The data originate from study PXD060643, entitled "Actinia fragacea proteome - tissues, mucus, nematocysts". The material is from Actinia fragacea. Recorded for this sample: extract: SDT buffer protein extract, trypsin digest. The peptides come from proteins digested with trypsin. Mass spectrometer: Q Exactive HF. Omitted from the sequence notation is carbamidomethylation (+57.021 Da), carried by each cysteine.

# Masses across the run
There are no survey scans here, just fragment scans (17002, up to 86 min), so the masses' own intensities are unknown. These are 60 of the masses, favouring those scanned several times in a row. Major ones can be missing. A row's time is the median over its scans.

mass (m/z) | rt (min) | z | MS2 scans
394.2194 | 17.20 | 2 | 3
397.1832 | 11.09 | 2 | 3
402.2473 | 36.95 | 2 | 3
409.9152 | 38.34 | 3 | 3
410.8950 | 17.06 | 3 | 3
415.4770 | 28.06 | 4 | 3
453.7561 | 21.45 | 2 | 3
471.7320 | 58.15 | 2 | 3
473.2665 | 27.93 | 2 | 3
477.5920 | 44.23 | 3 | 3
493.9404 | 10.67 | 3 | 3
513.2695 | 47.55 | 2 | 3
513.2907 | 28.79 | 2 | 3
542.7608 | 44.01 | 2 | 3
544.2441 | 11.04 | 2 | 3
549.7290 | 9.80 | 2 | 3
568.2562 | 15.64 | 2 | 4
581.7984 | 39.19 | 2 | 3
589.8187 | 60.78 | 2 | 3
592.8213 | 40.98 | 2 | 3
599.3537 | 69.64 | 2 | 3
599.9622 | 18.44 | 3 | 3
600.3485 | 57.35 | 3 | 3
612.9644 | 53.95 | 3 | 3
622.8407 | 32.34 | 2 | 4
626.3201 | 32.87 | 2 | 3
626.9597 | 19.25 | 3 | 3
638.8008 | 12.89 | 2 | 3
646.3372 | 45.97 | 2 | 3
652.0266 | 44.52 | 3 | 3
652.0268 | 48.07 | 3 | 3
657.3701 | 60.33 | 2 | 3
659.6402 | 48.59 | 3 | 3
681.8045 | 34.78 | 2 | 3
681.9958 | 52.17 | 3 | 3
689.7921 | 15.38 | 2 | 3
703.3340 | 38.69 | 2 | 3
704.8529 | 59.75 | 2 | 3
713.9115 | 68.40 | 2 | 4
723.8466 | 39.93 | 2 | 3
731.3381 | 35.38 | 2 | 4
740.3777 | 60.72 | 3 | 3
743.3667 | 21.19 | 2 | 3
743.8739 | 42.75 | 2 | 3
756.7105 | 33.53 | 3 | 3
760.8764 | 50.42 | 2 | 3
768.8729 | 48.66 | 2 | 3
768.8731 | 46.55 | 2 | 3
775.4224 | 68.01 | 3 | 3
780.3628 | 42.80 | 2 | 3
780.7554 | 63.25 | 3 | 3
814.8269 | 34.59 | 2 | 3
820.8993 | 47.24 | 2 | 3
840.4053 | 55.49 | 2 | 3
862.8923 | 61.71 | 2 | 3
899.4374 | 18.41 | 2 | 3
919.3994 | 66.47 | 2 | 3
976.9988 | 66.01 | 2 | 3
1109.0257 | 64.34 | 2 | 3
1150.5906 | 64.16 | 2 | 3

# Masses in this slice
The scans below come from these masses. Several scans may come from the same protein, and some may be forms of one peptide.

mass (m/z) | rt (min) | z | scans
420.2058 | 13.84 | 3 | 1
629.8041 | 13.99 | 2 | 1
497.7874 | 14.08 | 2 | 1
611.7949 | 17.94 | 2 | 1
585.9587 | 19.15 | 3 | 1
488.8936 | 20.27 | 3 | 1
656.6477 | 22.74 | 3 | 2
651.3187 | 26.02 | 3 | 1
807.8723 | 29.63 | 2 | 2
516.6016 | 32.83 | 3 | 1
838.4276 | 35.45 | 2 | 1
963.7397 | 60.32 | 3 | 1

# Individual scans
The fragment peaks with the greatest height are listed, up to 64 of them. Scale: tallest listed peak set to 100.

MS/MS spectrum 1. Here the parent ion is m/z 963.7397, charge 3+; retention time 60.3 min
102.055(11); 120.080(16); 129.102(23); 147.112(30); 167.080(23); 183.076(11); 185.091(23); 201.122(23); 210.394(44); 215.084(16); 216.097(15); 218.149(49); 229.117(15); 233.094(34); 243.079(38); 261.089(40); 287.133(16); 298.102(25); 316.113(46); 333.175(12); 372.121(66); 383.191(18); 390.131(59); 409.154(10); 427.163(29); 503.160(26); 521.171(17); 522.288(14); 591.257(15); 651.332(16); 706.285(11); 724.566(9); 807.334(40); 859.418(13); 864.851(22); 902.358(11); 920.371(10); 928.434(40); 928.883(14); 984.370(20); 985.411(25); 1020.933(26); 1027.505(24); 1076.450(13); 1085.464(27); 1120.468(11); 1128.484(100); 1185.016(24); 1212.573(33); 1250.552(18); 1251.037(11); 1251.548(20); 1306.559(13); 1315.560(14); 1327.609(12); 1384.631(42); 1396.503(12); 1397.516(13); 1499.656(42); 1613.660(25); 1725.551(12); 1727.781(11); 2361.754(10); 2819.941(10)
Shortlist:
- EMEMISQALQN(+0.98)PNRFDYDDEEDAK	high, 85%
From: Uncharacterized protein LOC116287130 isoform X1 (LOC116287130, A0A6P8HAV6, Actinia tenebrosa)
Annotation:
102.055(11) [a1]; 120.080(16) [imm F]; 129.102(23) [y1-H2O]; 147.112(30) [y1]; 167.080(23) [unassigned]; 183.076(11) [unassigned]; 185.091(23) [unassigned]; 201.122(23) [y2-NH3]; 210.394(44) [unassigned]; 215.084(16) [unassigned]; 216.097(15) [int(SQ)]; 218.149(49) [y2]; 229.117(15) [unassigned]; 233.094(34) [a2]; 243.079(38) [b2-H2O]; 261.089(40) [b2]; 287.133(16) [int(SQA)]; 298.102(25) [int(EDA-H2O)]; 316.113(46) [int(EDA)]; 333.175(12) [y3]; 372.121(66) [b3-H2O]; 383.191(18) [unassigned]; 390.131(59) [b3]; 409.154(10) [unassigned]; 427.163(29) [unassigned]; 503.160(26) [b4-H2O]; 521.171(17) [b4]; 522.288(14) [unassigned]; 591.257(15) [y5]; 651.332(16) [unassigned]; 706.285(11) [y6]; 724.566(9) [unassigned]; 807.334(40) [y13 2+]; 859.418(13) [unassigned]; 864.851(22) [y14 2+]; 902.358(11) [b8-H2O]; 920.371(10) [b8]; 928.434(40) [unassigned]; 928.883(14) [y15 2+]; 984.370(20) [y8]; 985.411(25) [y16 2+]; 1020.933(26) [y17 2+]; 1027.505(24) [unassigned]; 1076.450(13) [y18-NH3 2+]; 1085.464(27) [unassigned]; 1120.468(11) [unassigned]; 1128.484(100) [y19 2+]; 1185.016(24) [y20 2+]; 1212.573(33) [unassigned]; 1250.552(18) [y21 2+]; 1251.037(11) [unassigned]; 1251.548(20) [unassigned]; 1306.559(13) [y22-NH3 2+]; 1315.560(14) [unassigned]; 1327.609(12) [unassigned]; 1384.631(42) [unassigned]; 1396.503(12) [unassigned]; 1397.516(13) [unassigned]; 1499.656(42) [unassigned]; 1613.660(25) [y13]; 1725.551(12) [unassigned]; 1727.781(11) [unassigned]; 2361.754(10) [unassigned]; 2819.941(10) [unassigned]

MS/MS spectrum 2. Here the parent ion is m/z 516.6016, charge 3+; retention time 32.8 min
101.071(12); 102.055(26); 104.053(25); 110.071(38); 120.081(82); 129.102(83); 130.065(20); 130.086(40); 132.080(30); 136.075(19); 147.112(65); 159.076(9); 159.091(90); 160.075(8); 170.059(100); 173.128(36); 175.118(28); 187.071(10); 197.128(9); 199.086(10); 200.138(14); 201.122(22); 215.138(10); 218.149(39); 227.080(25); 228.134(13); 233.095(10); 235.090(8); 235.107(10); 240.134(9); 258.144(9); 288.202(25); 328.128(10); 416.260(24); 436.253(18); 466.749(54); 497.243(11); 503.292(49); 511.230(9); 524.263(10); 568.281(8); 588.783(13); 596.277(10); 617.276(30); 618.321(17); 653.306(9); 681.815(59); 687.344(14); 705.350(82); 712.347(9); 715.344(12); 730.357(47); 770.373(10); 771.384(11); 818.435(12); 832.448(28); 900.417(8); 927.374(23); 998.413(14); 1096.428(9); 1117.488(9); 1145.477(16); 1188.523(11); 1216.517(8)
Shortlist:
- KETEEILSDSGLAR	very high, 99%
From: Uncharacterized protein LOC116287130 isoform X1 (LOC116287130, A0A6P8HAV6, Actinia tenebrosa)
Annotation:
101.071(12) [unassigned]; 102.055(26) [imm E]; 104.053(25) [unassigned]; 110.071(38) [unassigned]; 120.081(82) [unassigned]; 129.102(83) [unassigned]; 130.065(20) [unassigned]; 130.086(40) [unassigned]; 132.080(30) [unassigned]; 136.075(19) [unassigned]; 147.112(65) [unassigned]; 159.076(9) [unassigned]; 159.091(90) [unassigned]; 160.075(8) [unassigned]; 170.059(100) [unassigned]; 173.128(36) [unassigned]; 175.118(28) [y1]; 187.071(10) [unassigned]; 197.128(9) [unassigned]; 199.086(10) [unassigned]; 200.138(14) [unassigned]; 201.122(22) [unassigned]; 215.138(10) [unassigned]; 218.149(39) [unassigned]; 227.080(25) [unassigned]; 228.134(13) [unassigned]; 233.095(10) [unassigned]; 235.090(8) [unassigned]; 235.107(10) [unassigned]; 240.134(9) [b2-H2O]; 258.144(9) [b2]; 288.202(25) [unassigned]; 328.128(10) [unassigned]; 416.260(24) [y4]; 436.253(18) [unassigned]; 466.749(54) [unassigned]; 497.243(11) [unassigned]; 503.292(49) [y5]; 511.230(9) [unassigned]; 524.263(10) [unassigned]; 568.281(8) [unassigned]; 588.783(13) [unassigned]; 596.277(10) [unassigned]; 617.276(30) [b5]; 618.321(17) [y6]; 653.306(9) [unassigned]; 681.815(59) [unassigned]; 687.344(14) [b13 2+]; 705.350(82) [y7]; 712.347(9) [b6-H2O]; 715.344(12) [unassigned]; 730.357(47) [b6]; 770.373(10) [unassigned]; 771.384(11) [unassigned]; 818.435(12) [y8]; 832.448(28) [unassigned]; 900.417(8) [unassigned]; 927.374(23) [unassigned]; 998.413(14) [unassigned]; 1096.428(9) [unassigned]; 1117.488(9) [unassigned]; 1145.477(16) [unassigned]; 1188.523(11) [unassigned]; 1216.517(8) [unassigned]

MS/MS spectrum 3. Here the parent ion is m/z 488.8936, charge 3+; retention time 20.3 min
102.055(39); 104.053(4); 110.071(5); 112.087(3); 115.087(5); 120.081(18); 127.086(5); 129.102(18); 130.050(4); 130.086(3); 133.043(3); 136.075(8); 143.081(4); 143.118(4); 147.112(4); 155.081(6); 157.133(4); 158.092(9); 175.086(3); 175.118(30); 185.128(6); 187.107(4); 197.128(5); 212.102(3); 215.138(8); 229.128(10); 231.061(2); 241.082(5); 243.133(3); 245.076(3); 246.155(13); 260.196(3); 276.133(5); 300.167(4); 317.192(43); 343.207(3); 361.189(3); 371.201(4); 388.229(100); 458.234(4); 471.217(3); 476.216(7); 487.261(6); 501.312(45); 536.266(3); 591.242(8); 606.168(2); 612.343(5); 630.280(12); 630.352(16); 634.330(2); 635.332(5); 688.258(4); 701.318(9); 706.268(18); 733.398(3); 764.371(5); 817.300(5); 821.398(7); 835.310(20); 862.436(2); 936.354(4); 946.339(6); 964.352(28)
Shortlist:
- KTMDDDEELAAAR	very high, 99%
From: Uncharacterized protein LOC116287130 isoform X1 (LOC116287130, A0A6P8HAV6, Actinia tenebrosa)
Annotation:
102.055(39) [imm E]; 104.053(4) [imm M]; 110.071(5) [unassigned]; 112.087(3) [imm R-NH3]; 115.087(5) [int(AA-CO)]; 120.081(18) [unassigned]; 127.086(5) [unassigned]; 129.102(18) [unassigned]; 130.050(4) [unassigned]; 130.086(3) [unassigned]; 133.043(3) [unassigned]; 136.075(8) [unassigned]; 143.081(4) [int(AA)]; 143.118(4) [unassigned]; 147.112(4) [unassigned]; 155.081(6) [unassigned]; 157.133(4) [int(LA-CO)]; 158.092(9) [y1-NH3]; 175.086(3) [unassigned]; 175.118(30) [y1]; 185.128(6) [int(LA)]; 187.107(4) [unassigned]; 197.128(5) [unassigned]; 212.102(3) [unassigned]; 215.138(8) [int(EL-CO)]; 229.128(10) [y2-NH3]; 231.061(2) [int(DD)]; 241.082(5) [unassigned]; 243.133(3) [int(EL)]; 245.076(3) [int(DE)]; 246.155(13) [y2]; 260.196(3) [unassigned]; 276.133(5) [unassigned]; 300.167(4) [y3-NH3]; 317.192(43) [y3]; 343.207(3) [unassigned]; 361.189(3) [b3]; 371.201(4) [y4-NH3]; 388.229(100) [y4]; 458.234(4) [unassigned]; 471.217(3) [unassigned]; 476.216(7) [b4]; 487.261(6) [unassigned]; 501.312(45) [y5]; 536.266(3) [unassigned]; 591.242(8) [b5]; 606.168(2) [unassigned]; 612.343(5) [y6-H2O]; 630.280(12) [unassigned]; 630.352(16) [y6]; 634.330(2) [unassigned]; 635.332(5) [unassigned]; 688.258(4) [b6-H2O]; 701.318(9) [unassigned]; 706.268(18) [b6]; 733.398(3) [unassigned]; 764.371(5) [unassigned]; 817.300(5) [b7-H2O]; 821.398(7) [unassigned]; 835.310(20) [b7]; 862.436(2) [unassigned]; 936.354(4) [a8]; 946.339(6) [b8-H2O]; 964.352(28) [b8]

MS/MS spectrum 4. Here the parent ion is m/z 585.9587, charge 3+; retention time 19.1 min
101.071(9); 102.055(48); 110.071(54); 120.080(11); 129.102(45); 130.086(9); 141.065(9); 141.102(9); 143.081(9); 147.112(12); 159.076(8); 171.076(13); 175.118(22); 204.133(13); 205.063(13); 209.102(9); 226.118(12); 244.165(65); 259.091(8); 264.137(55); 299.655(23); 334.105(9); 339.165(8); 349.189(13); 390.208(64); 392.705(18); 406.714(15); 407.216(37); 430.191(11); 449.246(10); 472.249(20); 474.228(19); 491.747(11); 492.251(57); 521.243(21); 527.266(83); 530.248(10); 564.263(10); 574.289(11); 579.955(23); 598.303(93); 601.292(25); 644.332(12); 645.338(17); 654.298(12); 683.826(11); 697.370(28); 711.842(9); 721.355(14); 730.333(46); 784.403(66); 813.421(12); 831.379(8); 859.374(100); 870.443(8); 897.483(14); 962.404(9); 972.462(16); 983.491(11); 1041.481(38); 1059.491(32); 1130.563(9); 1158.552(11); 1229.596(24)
Shortlist: unknown

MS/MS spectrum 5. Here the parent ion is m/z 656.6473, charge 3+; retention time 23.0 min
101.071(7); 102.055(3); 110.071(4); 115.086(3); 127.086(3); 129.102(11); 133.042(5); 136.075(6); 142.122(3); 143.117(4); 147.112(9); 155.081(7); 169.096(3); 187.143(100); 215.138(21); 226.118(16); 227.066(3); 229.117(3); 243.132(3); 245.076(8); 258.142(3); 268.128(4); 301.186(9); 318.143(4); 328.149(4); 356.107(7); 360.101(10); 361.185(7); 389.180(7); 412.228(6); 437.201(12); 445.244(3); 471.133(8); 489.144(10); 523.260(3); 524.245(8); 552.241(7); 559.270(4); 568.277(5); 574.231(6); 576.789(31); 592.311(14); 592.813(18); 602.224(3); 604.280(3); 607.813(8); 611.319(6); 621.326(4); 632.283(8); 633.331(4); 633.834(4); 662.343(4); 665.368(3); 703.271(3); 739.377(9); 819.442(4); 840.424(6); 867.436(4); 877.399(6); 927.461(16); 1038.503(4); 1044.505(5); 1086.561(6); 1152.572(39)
Shortlist: not identified

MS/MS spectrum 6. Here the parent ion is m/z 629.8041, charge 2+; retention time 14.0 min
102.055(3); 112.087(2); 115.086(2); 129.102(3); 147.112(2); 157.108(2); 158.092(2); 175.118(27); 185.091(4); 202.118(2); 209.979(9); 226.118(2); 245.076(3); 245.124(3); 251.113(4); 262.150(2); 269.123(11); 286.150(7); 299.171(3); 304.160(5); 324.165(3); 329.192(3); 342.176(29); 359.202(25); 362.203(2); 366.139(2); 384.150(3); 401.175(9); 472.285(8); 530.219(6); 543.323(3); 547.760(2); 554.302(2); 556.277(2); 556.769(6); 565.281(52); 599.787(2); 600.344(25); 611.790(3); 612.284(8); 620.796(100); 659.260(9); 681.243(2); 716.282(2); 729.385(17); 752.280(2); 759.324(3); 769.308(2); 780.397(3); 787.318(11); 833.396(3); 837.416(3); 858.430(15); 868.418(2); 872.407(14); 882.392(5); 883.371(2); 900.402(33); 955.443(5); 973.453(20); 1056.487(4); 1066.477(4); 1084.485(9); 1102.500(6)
Shortlist:
- ERDEEGALPSR	very high, 99%
From: Uncharacterized protein LOC116287130 isoform X1 (LOC116287130, A0A6P8HAV6, Actinia tenebrosa)
Annotation:
102.055(3) [a1]; 112.087(2) [imm R-NH3]; 115.086(2) [unassigned]; 129.102(3) [unassigned]; 147.112(2) [unassigned]; 157.108(2) [y1-H2O]; 158.092(2) [y1-NH3]; 175.118(27) [y1]; 185.091(4) [int(PS)]; 202.118(2) [unassigned]; 209.979(9) [unassigned]; 226.118(2) [unassigned]; 245.076(3) [int(DE)]; 245.124(3) [y2-NH3]; 251.113(4) [unassigned]; 262.150(2) [y2]; 269.123(11) [b2-NH3]; 286.150(7) [b2]; 299.171(3) [unassigned]; 304.160(5) [unassigned]; 324.165(3) [unassigned]; 329.192(3) [unassigned]; 342.176(29) [y3-NH3]; 359.202(25) [y3]; 362.203(2) [unassigned]; 366.139(2) [unassigned]; 384.150(3) [b3-NH3]; 401.175(9) [b3]; 472.285(8) [y4]; 530.219(6) [b4]; 543.323(3) [y5]; 547.760(2) [unassigned]; 554.302(2) [unassigned]; 556.277(2) [y10-H2O 2+]; 556.769(6) [y10-NH3 2+]; 565.281(52) [y10 2+]; 599.787(2) [unassigned]; 600.344(25) [y6]; 611.790(3) [unassigned]; 612.284(8) [unassigned]; 620.796(100) [prec-H2O 2+]; 659.260(9) [b5]; 681.243(2) [unassigned]; 716.282(2) [b6]; 729.385(17) [y7]; 752.280(2) [unassigned]; 759.324(3) [a7]; 769.308(2) [b7-H2O]; 780.397(3) [unassigned]; 787.318(11) [b7]; 833.396(3) [unassigned]; 837.416(3) [unassigned]; 858.430(15) [y8]; 868.418(2) [unassigned]; 872.407(14) [a8]; 882.392(5) [b8-H2O]; 883.371(2) [b8-NH3]; 900.402(33) [b8]; 955.443(5) [y9-H2O]; 973.453(20) [y9]; 1056.487(4) [a10]; 1066.477(4) [b10-H2O]; 1084.485(9) [b10]; 1102.500(6) [unassigned]

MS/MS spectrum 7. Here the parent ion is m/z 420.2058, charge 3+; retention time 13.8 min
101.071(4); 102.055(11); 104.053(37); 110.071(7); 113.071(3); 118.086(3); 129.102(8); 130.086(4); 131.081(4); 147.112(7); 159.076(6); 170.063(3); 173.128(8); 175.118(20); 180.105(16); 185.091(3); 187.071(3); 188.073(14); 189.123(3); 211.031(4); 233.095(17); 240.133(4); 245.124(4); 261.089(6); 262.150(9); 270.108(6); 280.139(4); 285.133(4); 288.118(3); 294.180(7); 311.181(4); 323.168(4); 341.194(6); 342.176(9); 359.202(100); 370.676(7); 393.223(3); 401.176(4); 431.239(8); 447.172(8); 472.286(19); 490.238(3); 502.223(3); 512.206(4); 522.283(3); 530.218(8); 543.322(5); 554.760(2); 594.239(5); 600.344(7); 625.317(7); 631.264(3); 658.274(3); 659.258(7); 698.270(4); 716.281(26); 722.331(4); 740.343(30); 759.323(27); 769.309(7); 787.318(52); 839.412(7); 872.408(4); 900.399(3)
Same neutral mass as scan 6, in a different charge state and at about the same time. The peaks in common include that scan's b7, b8, y1, y2, y3, y4, y5 and y6.
Shortlist:
- ERDEEGALPSR	very high, 99%
From: Uncharacterized protein LOC116287130 isoform X1 (LOC116287130, A0A6P8HAV6, Actinia tenebrosa)
Annotation:
101.071(4) [unassigned]; 102.055(11) [a1]; 104.053(37) [unassigned]; 110.071(7) [unassigned]; 113.071(3) [unassigned]; 118.086(3) [unassigned]; 129.102(8) [unassigned]; 130.086(4) [unassigned]; 131.081(4) [unassigned]; 147.112(7) [unassigned]; 159.076(6) [int(EG-CO)]; 170.063(3) [unassigned]; 173.128(8) [unassigned]; 175.118(20) [y1]; 180.105(16) [y3 2+]; 185.091(3) [int(PS)]; 187.071(3) [int(EG)]; 188.073(14) [unassigned]; 189.123(3) [unassigned]; 211.031(4) [unassigned]; 233.095(17) [unassigned]; 240.133(4) [unassigned]; 245.124(4) [y2-NH3]; 261.089(6) [unassigned]; 262.150(9) [y2]; 270.108(6) [unassigned]; 280.139(4) [unassigned]; 285.133(4) [unassigned]; 288.118(3) [unassigned]; 294.180(7) [unassigned]; 311.181(4) [unassigned]; 323.168(4) [unassigned]; 341.194(6) [y3-H2O]; 342.176(9) [y3-NH3]; 359.202(100) [y3]; 370.676(7) [unassigned]; 393.223(3) [unassigned]; 401.176(4) [b3]; 431.239(8) [unassigned]; 447.172(8) [unassigned]; 472.286(19) [y4]; 490.238(3) [unassigned]; 502.223(3) [a4]; 512.206(4) [b4-H2O]; 522.283(3) [unassigned]; 530.218(8) [b4]; 543.322(5) [y5]; 554.760(2) [unassigned]; 594.239(5) [unassigned]; 600.344(7) [y6]; 625.317(7) [unassigned]; 631.264(3) [a5]; 658.274(3) [unassigned]; 659.258(7) [b5]; 698.270(4) [b6-H2O]; 716.281(26) [b6]; 722.331(4) [unassigned]; 740.343(30) [unassigned]; 759.323(27) [a7]; 769.309(7) [b7-H2O]; 787.318(52) [b7]; 839.412(7) [unassigned]; 872.408(4) [a8]; 900.399(3) [b8]

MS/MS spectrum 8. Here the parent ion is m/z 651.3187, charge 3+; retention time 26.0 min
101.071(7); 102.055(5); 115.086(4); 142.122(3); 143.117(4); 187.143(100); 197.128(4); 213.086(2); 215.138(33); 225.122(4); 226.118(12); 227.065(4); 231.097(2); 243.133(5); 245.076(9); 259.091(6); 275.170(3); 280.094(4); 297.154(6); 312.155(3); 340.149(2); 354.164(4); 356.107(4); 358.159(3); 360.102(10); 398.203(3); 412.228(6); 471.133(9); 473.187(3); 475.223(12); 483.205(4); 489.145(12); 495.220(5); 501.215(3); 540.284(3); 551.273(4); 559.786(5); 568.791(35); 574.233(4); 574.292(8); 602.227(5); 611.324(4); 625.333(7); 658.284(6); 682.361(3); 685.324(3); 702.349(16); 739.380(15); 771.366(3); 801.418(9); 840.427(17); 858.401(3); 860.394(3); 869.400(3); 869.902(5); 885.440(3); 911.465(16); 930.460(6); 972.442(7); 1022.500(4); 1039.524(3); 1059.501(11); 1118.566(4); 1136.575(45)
Shortlist:
- TIEDEDLPQATGAAQHQK	very high, 99%
From: Uncharacterized protein LOC116287130 isoform X1 (LOC116287130, A0A6P8HAV6, Actinia tenebrosa)
Annotation:
101.071(7) [imm Q]; 102.055(5) [imm E]; 115.086(4) [unassigned]; 142.122(3) [unassigned]; 143.117(4) [unassigned]; 187.143(100) [a2]; 197.128(4) [b2-H2O]; 213.086(2) [unassigned]; 215.138(33) [b2]; 225.122(4) [int(IE-H2O)]; 226.118(12) [int(PQ)]; 227.065(4) [int(ED-H2O)]; 231.097(2) [unassigned]; 243.133(5) [int(IE)]; 245.076(9) [int(ED)]; 259.091(6) [unassigned]; 275.170(3) [y2]; 280.094(4) [unassigned]; 297.154(6) [int(PQA)]; 312.155(3) [unassigned]; 340.149(2) [int(IED-H2O)]; 354.164(4) [unassigned]; 356.107(4) [unassigned]; 358.159(3) [int(IED)]; 360.102(10) [int(DED)]; 398.203(3) [int(PQAT)]; 412.228(6) [y3]; 471.133(9) [unassigned]; 473.187(3) [int(DEDL)]; 475.223(12) [unassigned]; 483.205(4) [unassigned]; 489.145(12) [int(EDED)]; 495.220(5) [unassigned]; 501.215(3) [unassigned]; 540.284(3) [y4]; 551.273(4) [unassigned]; 559.786(5) [y11-H2O 2+]; 568.791(35) [y11 2+]; 574.233(4) [unassigned]; 574.292(8) [unassigned]; 602.227(5) [unassigned]; 611.324(4) [y5]; 625.333(7) [y12 2+]; 658.284(6) [unassigned]; 682.361(3) [y6]; 685.324(3) [unassigned]; 702.349(16) [unassigned]; 739.380(15) [y7]; 771.366(3) [unassigned]; 801.418(9) [unassigned]; 840.427(17) [y8]; 858.401(3) [unassigned]; 860.394(3) [y16-H2O 2+]; 869.400(3) [y16 2+]; 869.902(5) [y16 2+ M+1]; 885.440(3) [unassigned]; 911.465(16) [y9]; 930.460(6) [unassigned]; 972.442(7) [unassigned]; 1022.500(4) [y10-NH3]; 1039.524(3) [y10]; 1059.501(11) [unassigned]; 1118.566(4) [y11-H2O]; 1136.575(45) [y11]

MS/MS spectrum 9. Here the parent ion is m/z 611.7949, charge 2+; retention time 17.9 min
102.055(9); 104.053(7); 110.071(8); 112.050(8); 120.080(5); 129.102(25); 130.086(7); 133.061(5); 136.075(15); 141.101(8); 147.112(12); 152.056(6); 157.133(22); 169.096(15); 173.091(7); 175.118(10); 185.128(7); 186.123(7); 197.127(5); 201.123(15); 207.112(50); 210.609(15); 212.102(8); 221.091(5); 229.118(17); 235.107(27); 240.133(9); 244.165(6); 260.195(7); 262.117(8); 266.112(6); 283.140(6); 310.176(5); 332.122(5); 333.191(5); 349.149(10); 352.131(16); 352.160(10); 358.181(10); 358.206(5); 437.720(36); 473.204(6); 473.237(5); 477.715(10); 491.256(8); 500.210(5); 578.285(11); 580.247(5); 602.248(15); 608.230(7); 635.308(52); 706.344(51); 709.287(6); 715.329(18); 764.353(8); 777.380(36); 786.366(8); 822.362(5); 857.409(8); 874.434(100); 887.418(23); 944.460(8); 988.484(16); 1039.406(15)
Shortlist:
- SFNPAAGSSSAAR	very high, 99%
From: Uncharacterized protein LOC116287130 isoform X1 (LOC116287130, A0A6P8HAV6, Actinia tenebrosa)
Annotation:
102.055(9) [unassigned]; 104.053(7) [unassigned]; 110.071(8) [unassigned]; 112.050(8) [unassigned]; 120.080(5) [imm F]; 129.102(25) [unassigned]; 130.086(7) [unassigned]; 133.061(5) [unassigned]; 136.075(15) [unassigned]; 141.101(8) [int(PA-CO)]; 147.112(12) [unassigned]; 152.056(6) [unassigned]; 157.133(22) [unassigned]; 169.096(15) [int(PA)]; 173.091(7) [unassigned]; 175.118(10) [y1]; 185.128(7) [unassigned]; 186.123(7) [unassigned]; 197.127(5) [unassigned]; 201.123(15) [unassigned]; 207.112(50) [a2]; 210.609(15) [unassigned]; 212.102(8) [int(NP)]; 221.091(5) [unassigned]; 229.118(17) [unassigned]; 235.107(27) [b2]; 240.133(9) [int(PAA)]; 244.165(6) [unassigned]; 260.195(7) [unassigned]; 262.117(8) [int(FN)]; 266.112(6) [unassigned]; 283.140(6) [int(NPA)]; 310.176(5) [unassigned]; 332.122(5) [b3-NH3]; 333.191(5) [unassigned]; 349.149(10) [b3]; 352.131(16) [unassigned]; 352.160(10) [unassigned]; 358.181(10) [unassigned]; 358.206(5) [unassigned]; 437.720(36) [y10 2+]; 473.204(6) [unassigned]; 473.237(5) [unassigned]; 477.715(10) [unassigned]; 491.256(8) [y5]; 500.210(5) [b5-NH3]; 578.285(11) [y6]; 580.247(5) [unassigned]; 602.248(15) [unassigned]; 608.230(7) [unassigned]; 635.308(52) [y7]; 706.344(51) [y8]; 709.287(6) [unassigned]; 715.329(18) [unassigned]; 764.353(8) [unassigned]; 777.380(36) [y9]; 786.366(8) [unassigned]; 822.362(5) [unassigned]; 857.409(8) [y10-NH3]; 874.434(100) [y10]; 887.418(23) [unassigned]; 944.460(8) [unassigned]; 988.484(16) [y11]; 1039.406(15) [unassigned]

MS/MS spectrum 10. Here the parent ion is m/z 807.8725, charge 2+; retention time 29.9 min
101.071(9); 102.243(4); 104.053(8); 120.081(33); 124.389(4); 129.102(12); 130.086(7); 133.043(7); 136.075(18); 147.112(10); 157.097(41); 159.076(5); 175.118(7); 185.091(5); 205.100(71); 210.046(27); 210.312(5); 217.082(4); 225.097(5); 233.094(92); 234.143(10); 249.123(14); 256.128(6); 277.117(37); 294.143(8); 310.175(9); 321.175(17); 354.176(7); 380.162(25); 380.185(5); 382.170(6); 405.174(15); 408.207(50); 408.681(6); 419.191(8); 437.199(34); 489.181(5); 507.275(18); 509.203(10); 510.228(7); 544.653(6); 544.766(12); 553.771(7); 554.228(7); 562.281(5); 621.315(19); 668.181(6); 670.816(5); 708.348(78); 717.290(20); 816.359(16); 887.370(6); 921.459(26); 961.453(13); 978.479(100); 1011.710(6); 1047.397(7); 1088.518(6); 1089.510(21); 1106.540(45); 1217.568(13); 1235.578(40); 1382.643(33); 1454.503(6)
Shortlist:
- TMFEQGNVSNVSSSK	very high, 99%
From: Uncharacterized protein LOC116287130 isoform X1 (LOC116287130, A0A6P8HAV6, Actinia tenebrosa)
Annotation:
101.071(9) [imm Q]; 102.243(4) [unassigned]; 104.053(8) [imm M]; 120.081(33) [imm F]; 124.389(4) [unassigned]; 129.102(12) [y1-H2O]; 130.086(7) [y1-NH3]; 133.043(7) [unassigned]; 136.075(18) [unassigned]; 147.112(10) [y1]; 157.097(41) [unassigned]; 159.076(5) [unassigned]; 175.118(7) [unassigned]; 185.091(5) [unassigned]; 205.100(71) [a2]; 210.046(27) [unassigned]; 210.312(5) [unassigned]; 217.082(4) [unassigned]; 225.097(5) [unassigned]; 233.094(92) [b2]; 234.143(10) [y2]; 249.123(14) [int(FE-CO)]; 256.128(6) [unassigned]; 277.117(37) [int(FE)]; 294.143(8) [unassigned]; 310.175(9) [unassigned]; 321.175(17) [y3]; 354.176(7) [unassigned]; 380.162(25) [b3]; 380.185(5) [unassigned]; 382.170(6) [unassigned]; 405.174(15) [int(FEQ)]; 408.207(50) [y4]; 408.681(6) [unassigned]; 419.191(8) [unassigned]; 437.199(34) [unassigned]; 489.181(5) [unassigned]; 507.275(18) [y5]; 509.203(10) [b4]; 510.228(7) [unassigned]; 544.653(6) [unassigned]; 544.766(12) [y11-H2O 2+]; 553.771(7) [y11 2+]; 554.228(7) [unassigned]; 562.281(5) [unassigned]; 621.315(19) [y6]; 668.181(6) [unassigned]; 670.816(5) [unassigned]; 708.348(78) [y7]; 717.290(20) [unassigned]; 816.359(16) [unassigned]; 887.370(6) [unassigned]; 921.459(26) [y9]; 961.453(13) [y10-NH3]; 978.479(100) [y10]; 1011.710(6) [unassigned]; 1047.397(7) [unassigned]; 1088.518(6) [y11-H2O]; 1089.510(21) [y11-NH3]; 1106.540(45) [y11]; 1217.568(13) [y12-H2O]; 1235.578(40) [y12]; 1382.643(33) [y13]; 1454.503(6) [unassigned]

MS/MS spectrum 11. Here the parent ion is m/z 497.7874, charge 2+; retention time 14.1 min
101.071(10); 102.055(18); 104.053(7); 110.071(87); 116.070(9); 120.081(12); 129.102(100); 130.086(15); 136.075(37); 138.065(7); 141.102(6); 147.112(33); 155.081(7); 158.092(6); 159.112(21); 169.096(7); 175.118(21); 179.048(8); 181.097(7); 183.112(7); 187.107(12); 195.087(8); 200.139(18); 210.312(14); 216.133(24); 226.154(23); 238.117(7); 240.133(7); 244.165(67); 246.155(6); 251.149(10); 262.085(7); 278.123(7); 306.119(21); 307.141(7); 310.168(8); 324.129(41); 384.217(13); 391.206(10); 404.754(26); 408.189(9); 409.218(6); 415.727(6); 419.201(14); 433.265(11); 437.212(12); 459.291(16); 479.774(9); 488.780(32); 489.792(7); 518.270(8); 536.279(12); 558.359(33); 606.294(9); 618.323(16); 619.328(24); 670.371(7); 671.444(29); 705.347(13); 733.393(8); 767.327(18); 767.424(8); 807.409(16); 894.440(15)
Shortlist:
- EGHLVSKPK	very high, 99%
From: Uncharacterized protein LOC116287130 isoform X1 (LOC116287130, A0A6P8HAV6, Actinia tenebrosa)
Annotation:
101.071(10) [unassigned]; 102.055(18) [a1]; 104.053(7) [unassigned]; 110.071(87) [imm H]; 116.070(9) [unassigned]; 120.081(12) [unassigned]; 129.102(100) [y1-H2O]; 130.086(15) [y1-NH3]; 136.075(37) [unassigned]; 138.065(7) [unassigned]; 141.102(6) [unassigned]; 147.112(33) [y1]; 155.081(7) [unassigned]; 158.092(6) [unassigned]; 159.112(21) [int(VS-CO)]; 169.096(7) [int(VS-H2O)]; 175.118(21) [unassigned]; 179.048(8) [unassigned]; 181.097(7) [unassigned]; 183.112(7) [unassigned]; 187.107(12) [int(VS)]; 195.087(8) [int(GH)]; 200.139(18) [unassigned]; 210.312(14) [unassigned]; 216.133(24) [int(SK)]; 226.154(23) [y2-H2O]; 238.117(7) [unassigned]; 240.133(7) [unassigned]; 244.165(67) [y2]; 246.155(6) [unassigned]; 251.149(10) [int(HL)]; 262.085(7) [unassigned]; 278.123(7) [unassigned]; 306.119(21) [b3-H2O]; 307.141(7) [unassigned]; 310.168(8) [unassigned]; 324.129(41) [b3]; 384.217(13) [unassigned]; 391.206(10) [unassigned]; 404.754(26) [y7 2+]; 408.189(9) [unassigned]; 409.218(6) [a4]; 415.727(6) [b8-H2O 2+]; 419.201(14) [b4-H2O]; 433.265(11) [y8 2+]; 437.212(12) [b4]; 459.291(16) [y4]; 479.774(9) [unassigned]; 488.780(32) [prec-H2O 2+]; 489.792(7) [unassigned]; 518.270(8) [b5-H2O]; 536.279(12) [b5]; 558.359(33) [y5]; 606.294(9) [unassigned]; 618.323(16) [unassigned]; 619.328(24) [unassigned]; 670.371(7) [unassigned]; 671.444(29) [y6]; 705.347(13) [unassigned]; 733.393(8) [b7-H2O]; 767.327(18) [unassigned]; 767.424(8) [unassigned]; 807.409(16) [unassigned]; 894.440(15) [unassigned]

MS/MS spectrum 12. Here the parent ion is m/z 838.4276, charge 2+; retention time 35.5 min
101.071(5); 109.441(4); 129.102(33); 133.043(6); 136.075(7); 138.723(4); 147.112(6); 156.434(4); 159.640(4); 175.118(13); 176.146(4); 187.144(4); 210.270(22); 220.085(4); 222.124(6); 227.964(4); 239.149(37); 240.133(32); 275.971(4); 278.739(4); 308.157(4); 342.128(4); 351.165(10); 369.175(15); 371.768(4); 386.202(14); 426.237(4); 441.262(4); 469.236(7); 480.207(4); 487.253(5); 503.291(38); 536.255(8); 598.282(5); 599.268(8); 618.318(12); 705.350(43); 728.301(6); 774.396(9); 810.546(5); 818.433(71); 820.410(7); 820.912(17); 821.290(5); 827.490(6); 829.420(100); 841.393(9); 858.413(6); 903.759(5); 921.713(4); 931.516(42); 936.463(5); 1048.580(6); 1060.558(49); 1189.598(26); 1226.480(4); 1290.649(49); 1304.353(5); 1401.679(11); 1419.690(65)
Relative to scan 2, the neutral mass is about 128.06 Da heavier. Shared peaks include scan 2's y1, y5, y6, y7 and y8. Shifted by that mass: scan 2's b2 to 386.20 (b3 here), b6 to 858.41 (b7 here).
Shortlist:
- QKETEEILSDSGLAR	very high, 99%
From: Uncharacterized protein LOC116287130 isoform X1 (LOC116287130, A0A6P8HAV6, Actinia tenebrosa)
Annotation:
101.071(5) [a1]; 109.441(4) [unassigned]; 129.102(33) [unassigned]; 133.043(6) [unassigned]; 136.075(7) [unassigned]; 138.723(4) [unassigned]; 147.112(6) [unassigned]; 156.434(4) [unassigned]; 159.640(4) [unassigned]; 175.118(13) [y1]; 176.146(4) [unassigned]; 187.144(4) [unassigned]; 210.270(22) [unassigned]; 220.085(4) [unassigned]; 222.124(6) [unassigned]; 227.964(4) [unassigned]; 239.149(37) [b2-H2O]; 240.133(32) [b2-NH3]; 275.971(4) [unassigned]; 278.739(4) [unassigned]; 308.157(4) [unassigned]; 342.128(4) [unassigned]; 351.165(10) [unassigned]; 369.175(15) [b3-NH3]; 371.768(4) [unassigned]; 386.202(14) [b3]; 426.237(4) [unassigned]; 441.262(4) [unassigned]; 469.236(7) [b4-H2O]; 480.207(4) [unassigned]; 487.253(5) [b4]; 503.291(38) [y5]; 536.255(8) [unassigned]; 598.282(5) [b5-H2O]; 599.268(8) [b5-NH3]; 618.318(12) [y6]; 705.350(43) [y7]; 728.301(6) [b6-NH3]; 774.396(9) [y14 2+]; 810.546(5) [unassigned]; 818.433(71) [y8]; 820.410(7) [unassigned]; 820.912(17) [unassigned]; 821.290(5) [unassigned]; 827.490(6) [unassigned]; 829.420(100) [prec-H2O 2+]; 841.393(9) [b7-NH3]; 858.413(6) [b7]; 903.759(5) [unassigned]; 921.713(4) [unassigned]; 931.516(42) [y9]; 936.463(5) [unassigned]; 1048.580(6) [unassigned]; 1060.558(49) [y10]; 1189.598(26) [y11]; 1226.480(4) [unassigned]; 1290.649(49) [y12]; 1304.353(5) [unassigned]; 1401.679(11) [y13-H2O]; 1419.690(65) [y13]

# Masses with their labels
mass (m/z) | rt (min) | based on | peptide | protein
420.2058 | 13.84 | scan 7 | ERDEEGALPSR | Uncharacterized protein LOC116287130 isoform X1 (A0A6P8HAV6)
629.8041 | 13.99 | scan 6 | ERDEEGALPSR | Uncharacterized protein LOC116287130 isoform X1 (A0A6P8HAV6)
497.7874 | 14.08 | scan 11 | EGHLVSKPK | Uncharacterized protein LOC116287130 isoform X1 (A0A6P8HAV6)
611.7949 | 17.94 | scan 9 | SFNPAAGSSSAAR | Uncharacterized protein LOC116287130 isoform X1 (A0A6P8HAV6)
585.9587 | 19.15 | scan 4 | unlabelled | -
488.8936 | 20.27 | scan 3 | KTMDDDEELAAAR | Uncharacterized protein LOC116287130 isoform X1 (A0A6P8HAV6)
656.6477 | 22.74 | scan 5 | unlabelled | -
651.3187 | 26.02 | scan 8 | TIEDEDLPQATGAAQHQK | Uncharacterized protein LOC116287130 isoform X1 (A0A6P8HAV6)
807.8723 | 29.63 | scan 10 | TMFEQGNVSNVSSSK | Uncharacterized protein LOC116287130 isoform X1 (A0A6P8HAV6)
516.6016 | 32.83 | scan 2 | KETEEILSDSGLAR | Uncharacterized protein LOC116287130 isoform X1 (A0A6P8HAV6)
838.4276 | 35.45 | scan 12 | QKETEEILSDSGLAR | Uncharacterized protein LOC116287130 isoform X1 (A0A6P8HAV6)
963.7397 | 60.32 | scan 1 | EMEMISQALQN(+0.98)PNRFDYDDEEDAK | Uncharacterized protein LOC116287130 isoform X1 (A0A6P8HAV6)

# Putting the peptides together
- Scans 1, 2, 3, 6, 7, 8, 9, 10, 11 and 12: 9 peptides of Uncharacterized protein LOC116287130 isoform X1 (LOC116287130, A0A6P8HAV6, Actinia tenebrosa). These scans cover residues 190-215, 308-320, 334-348, 404-427, 559-576, 687-699 and 711-719 of its 892 residues.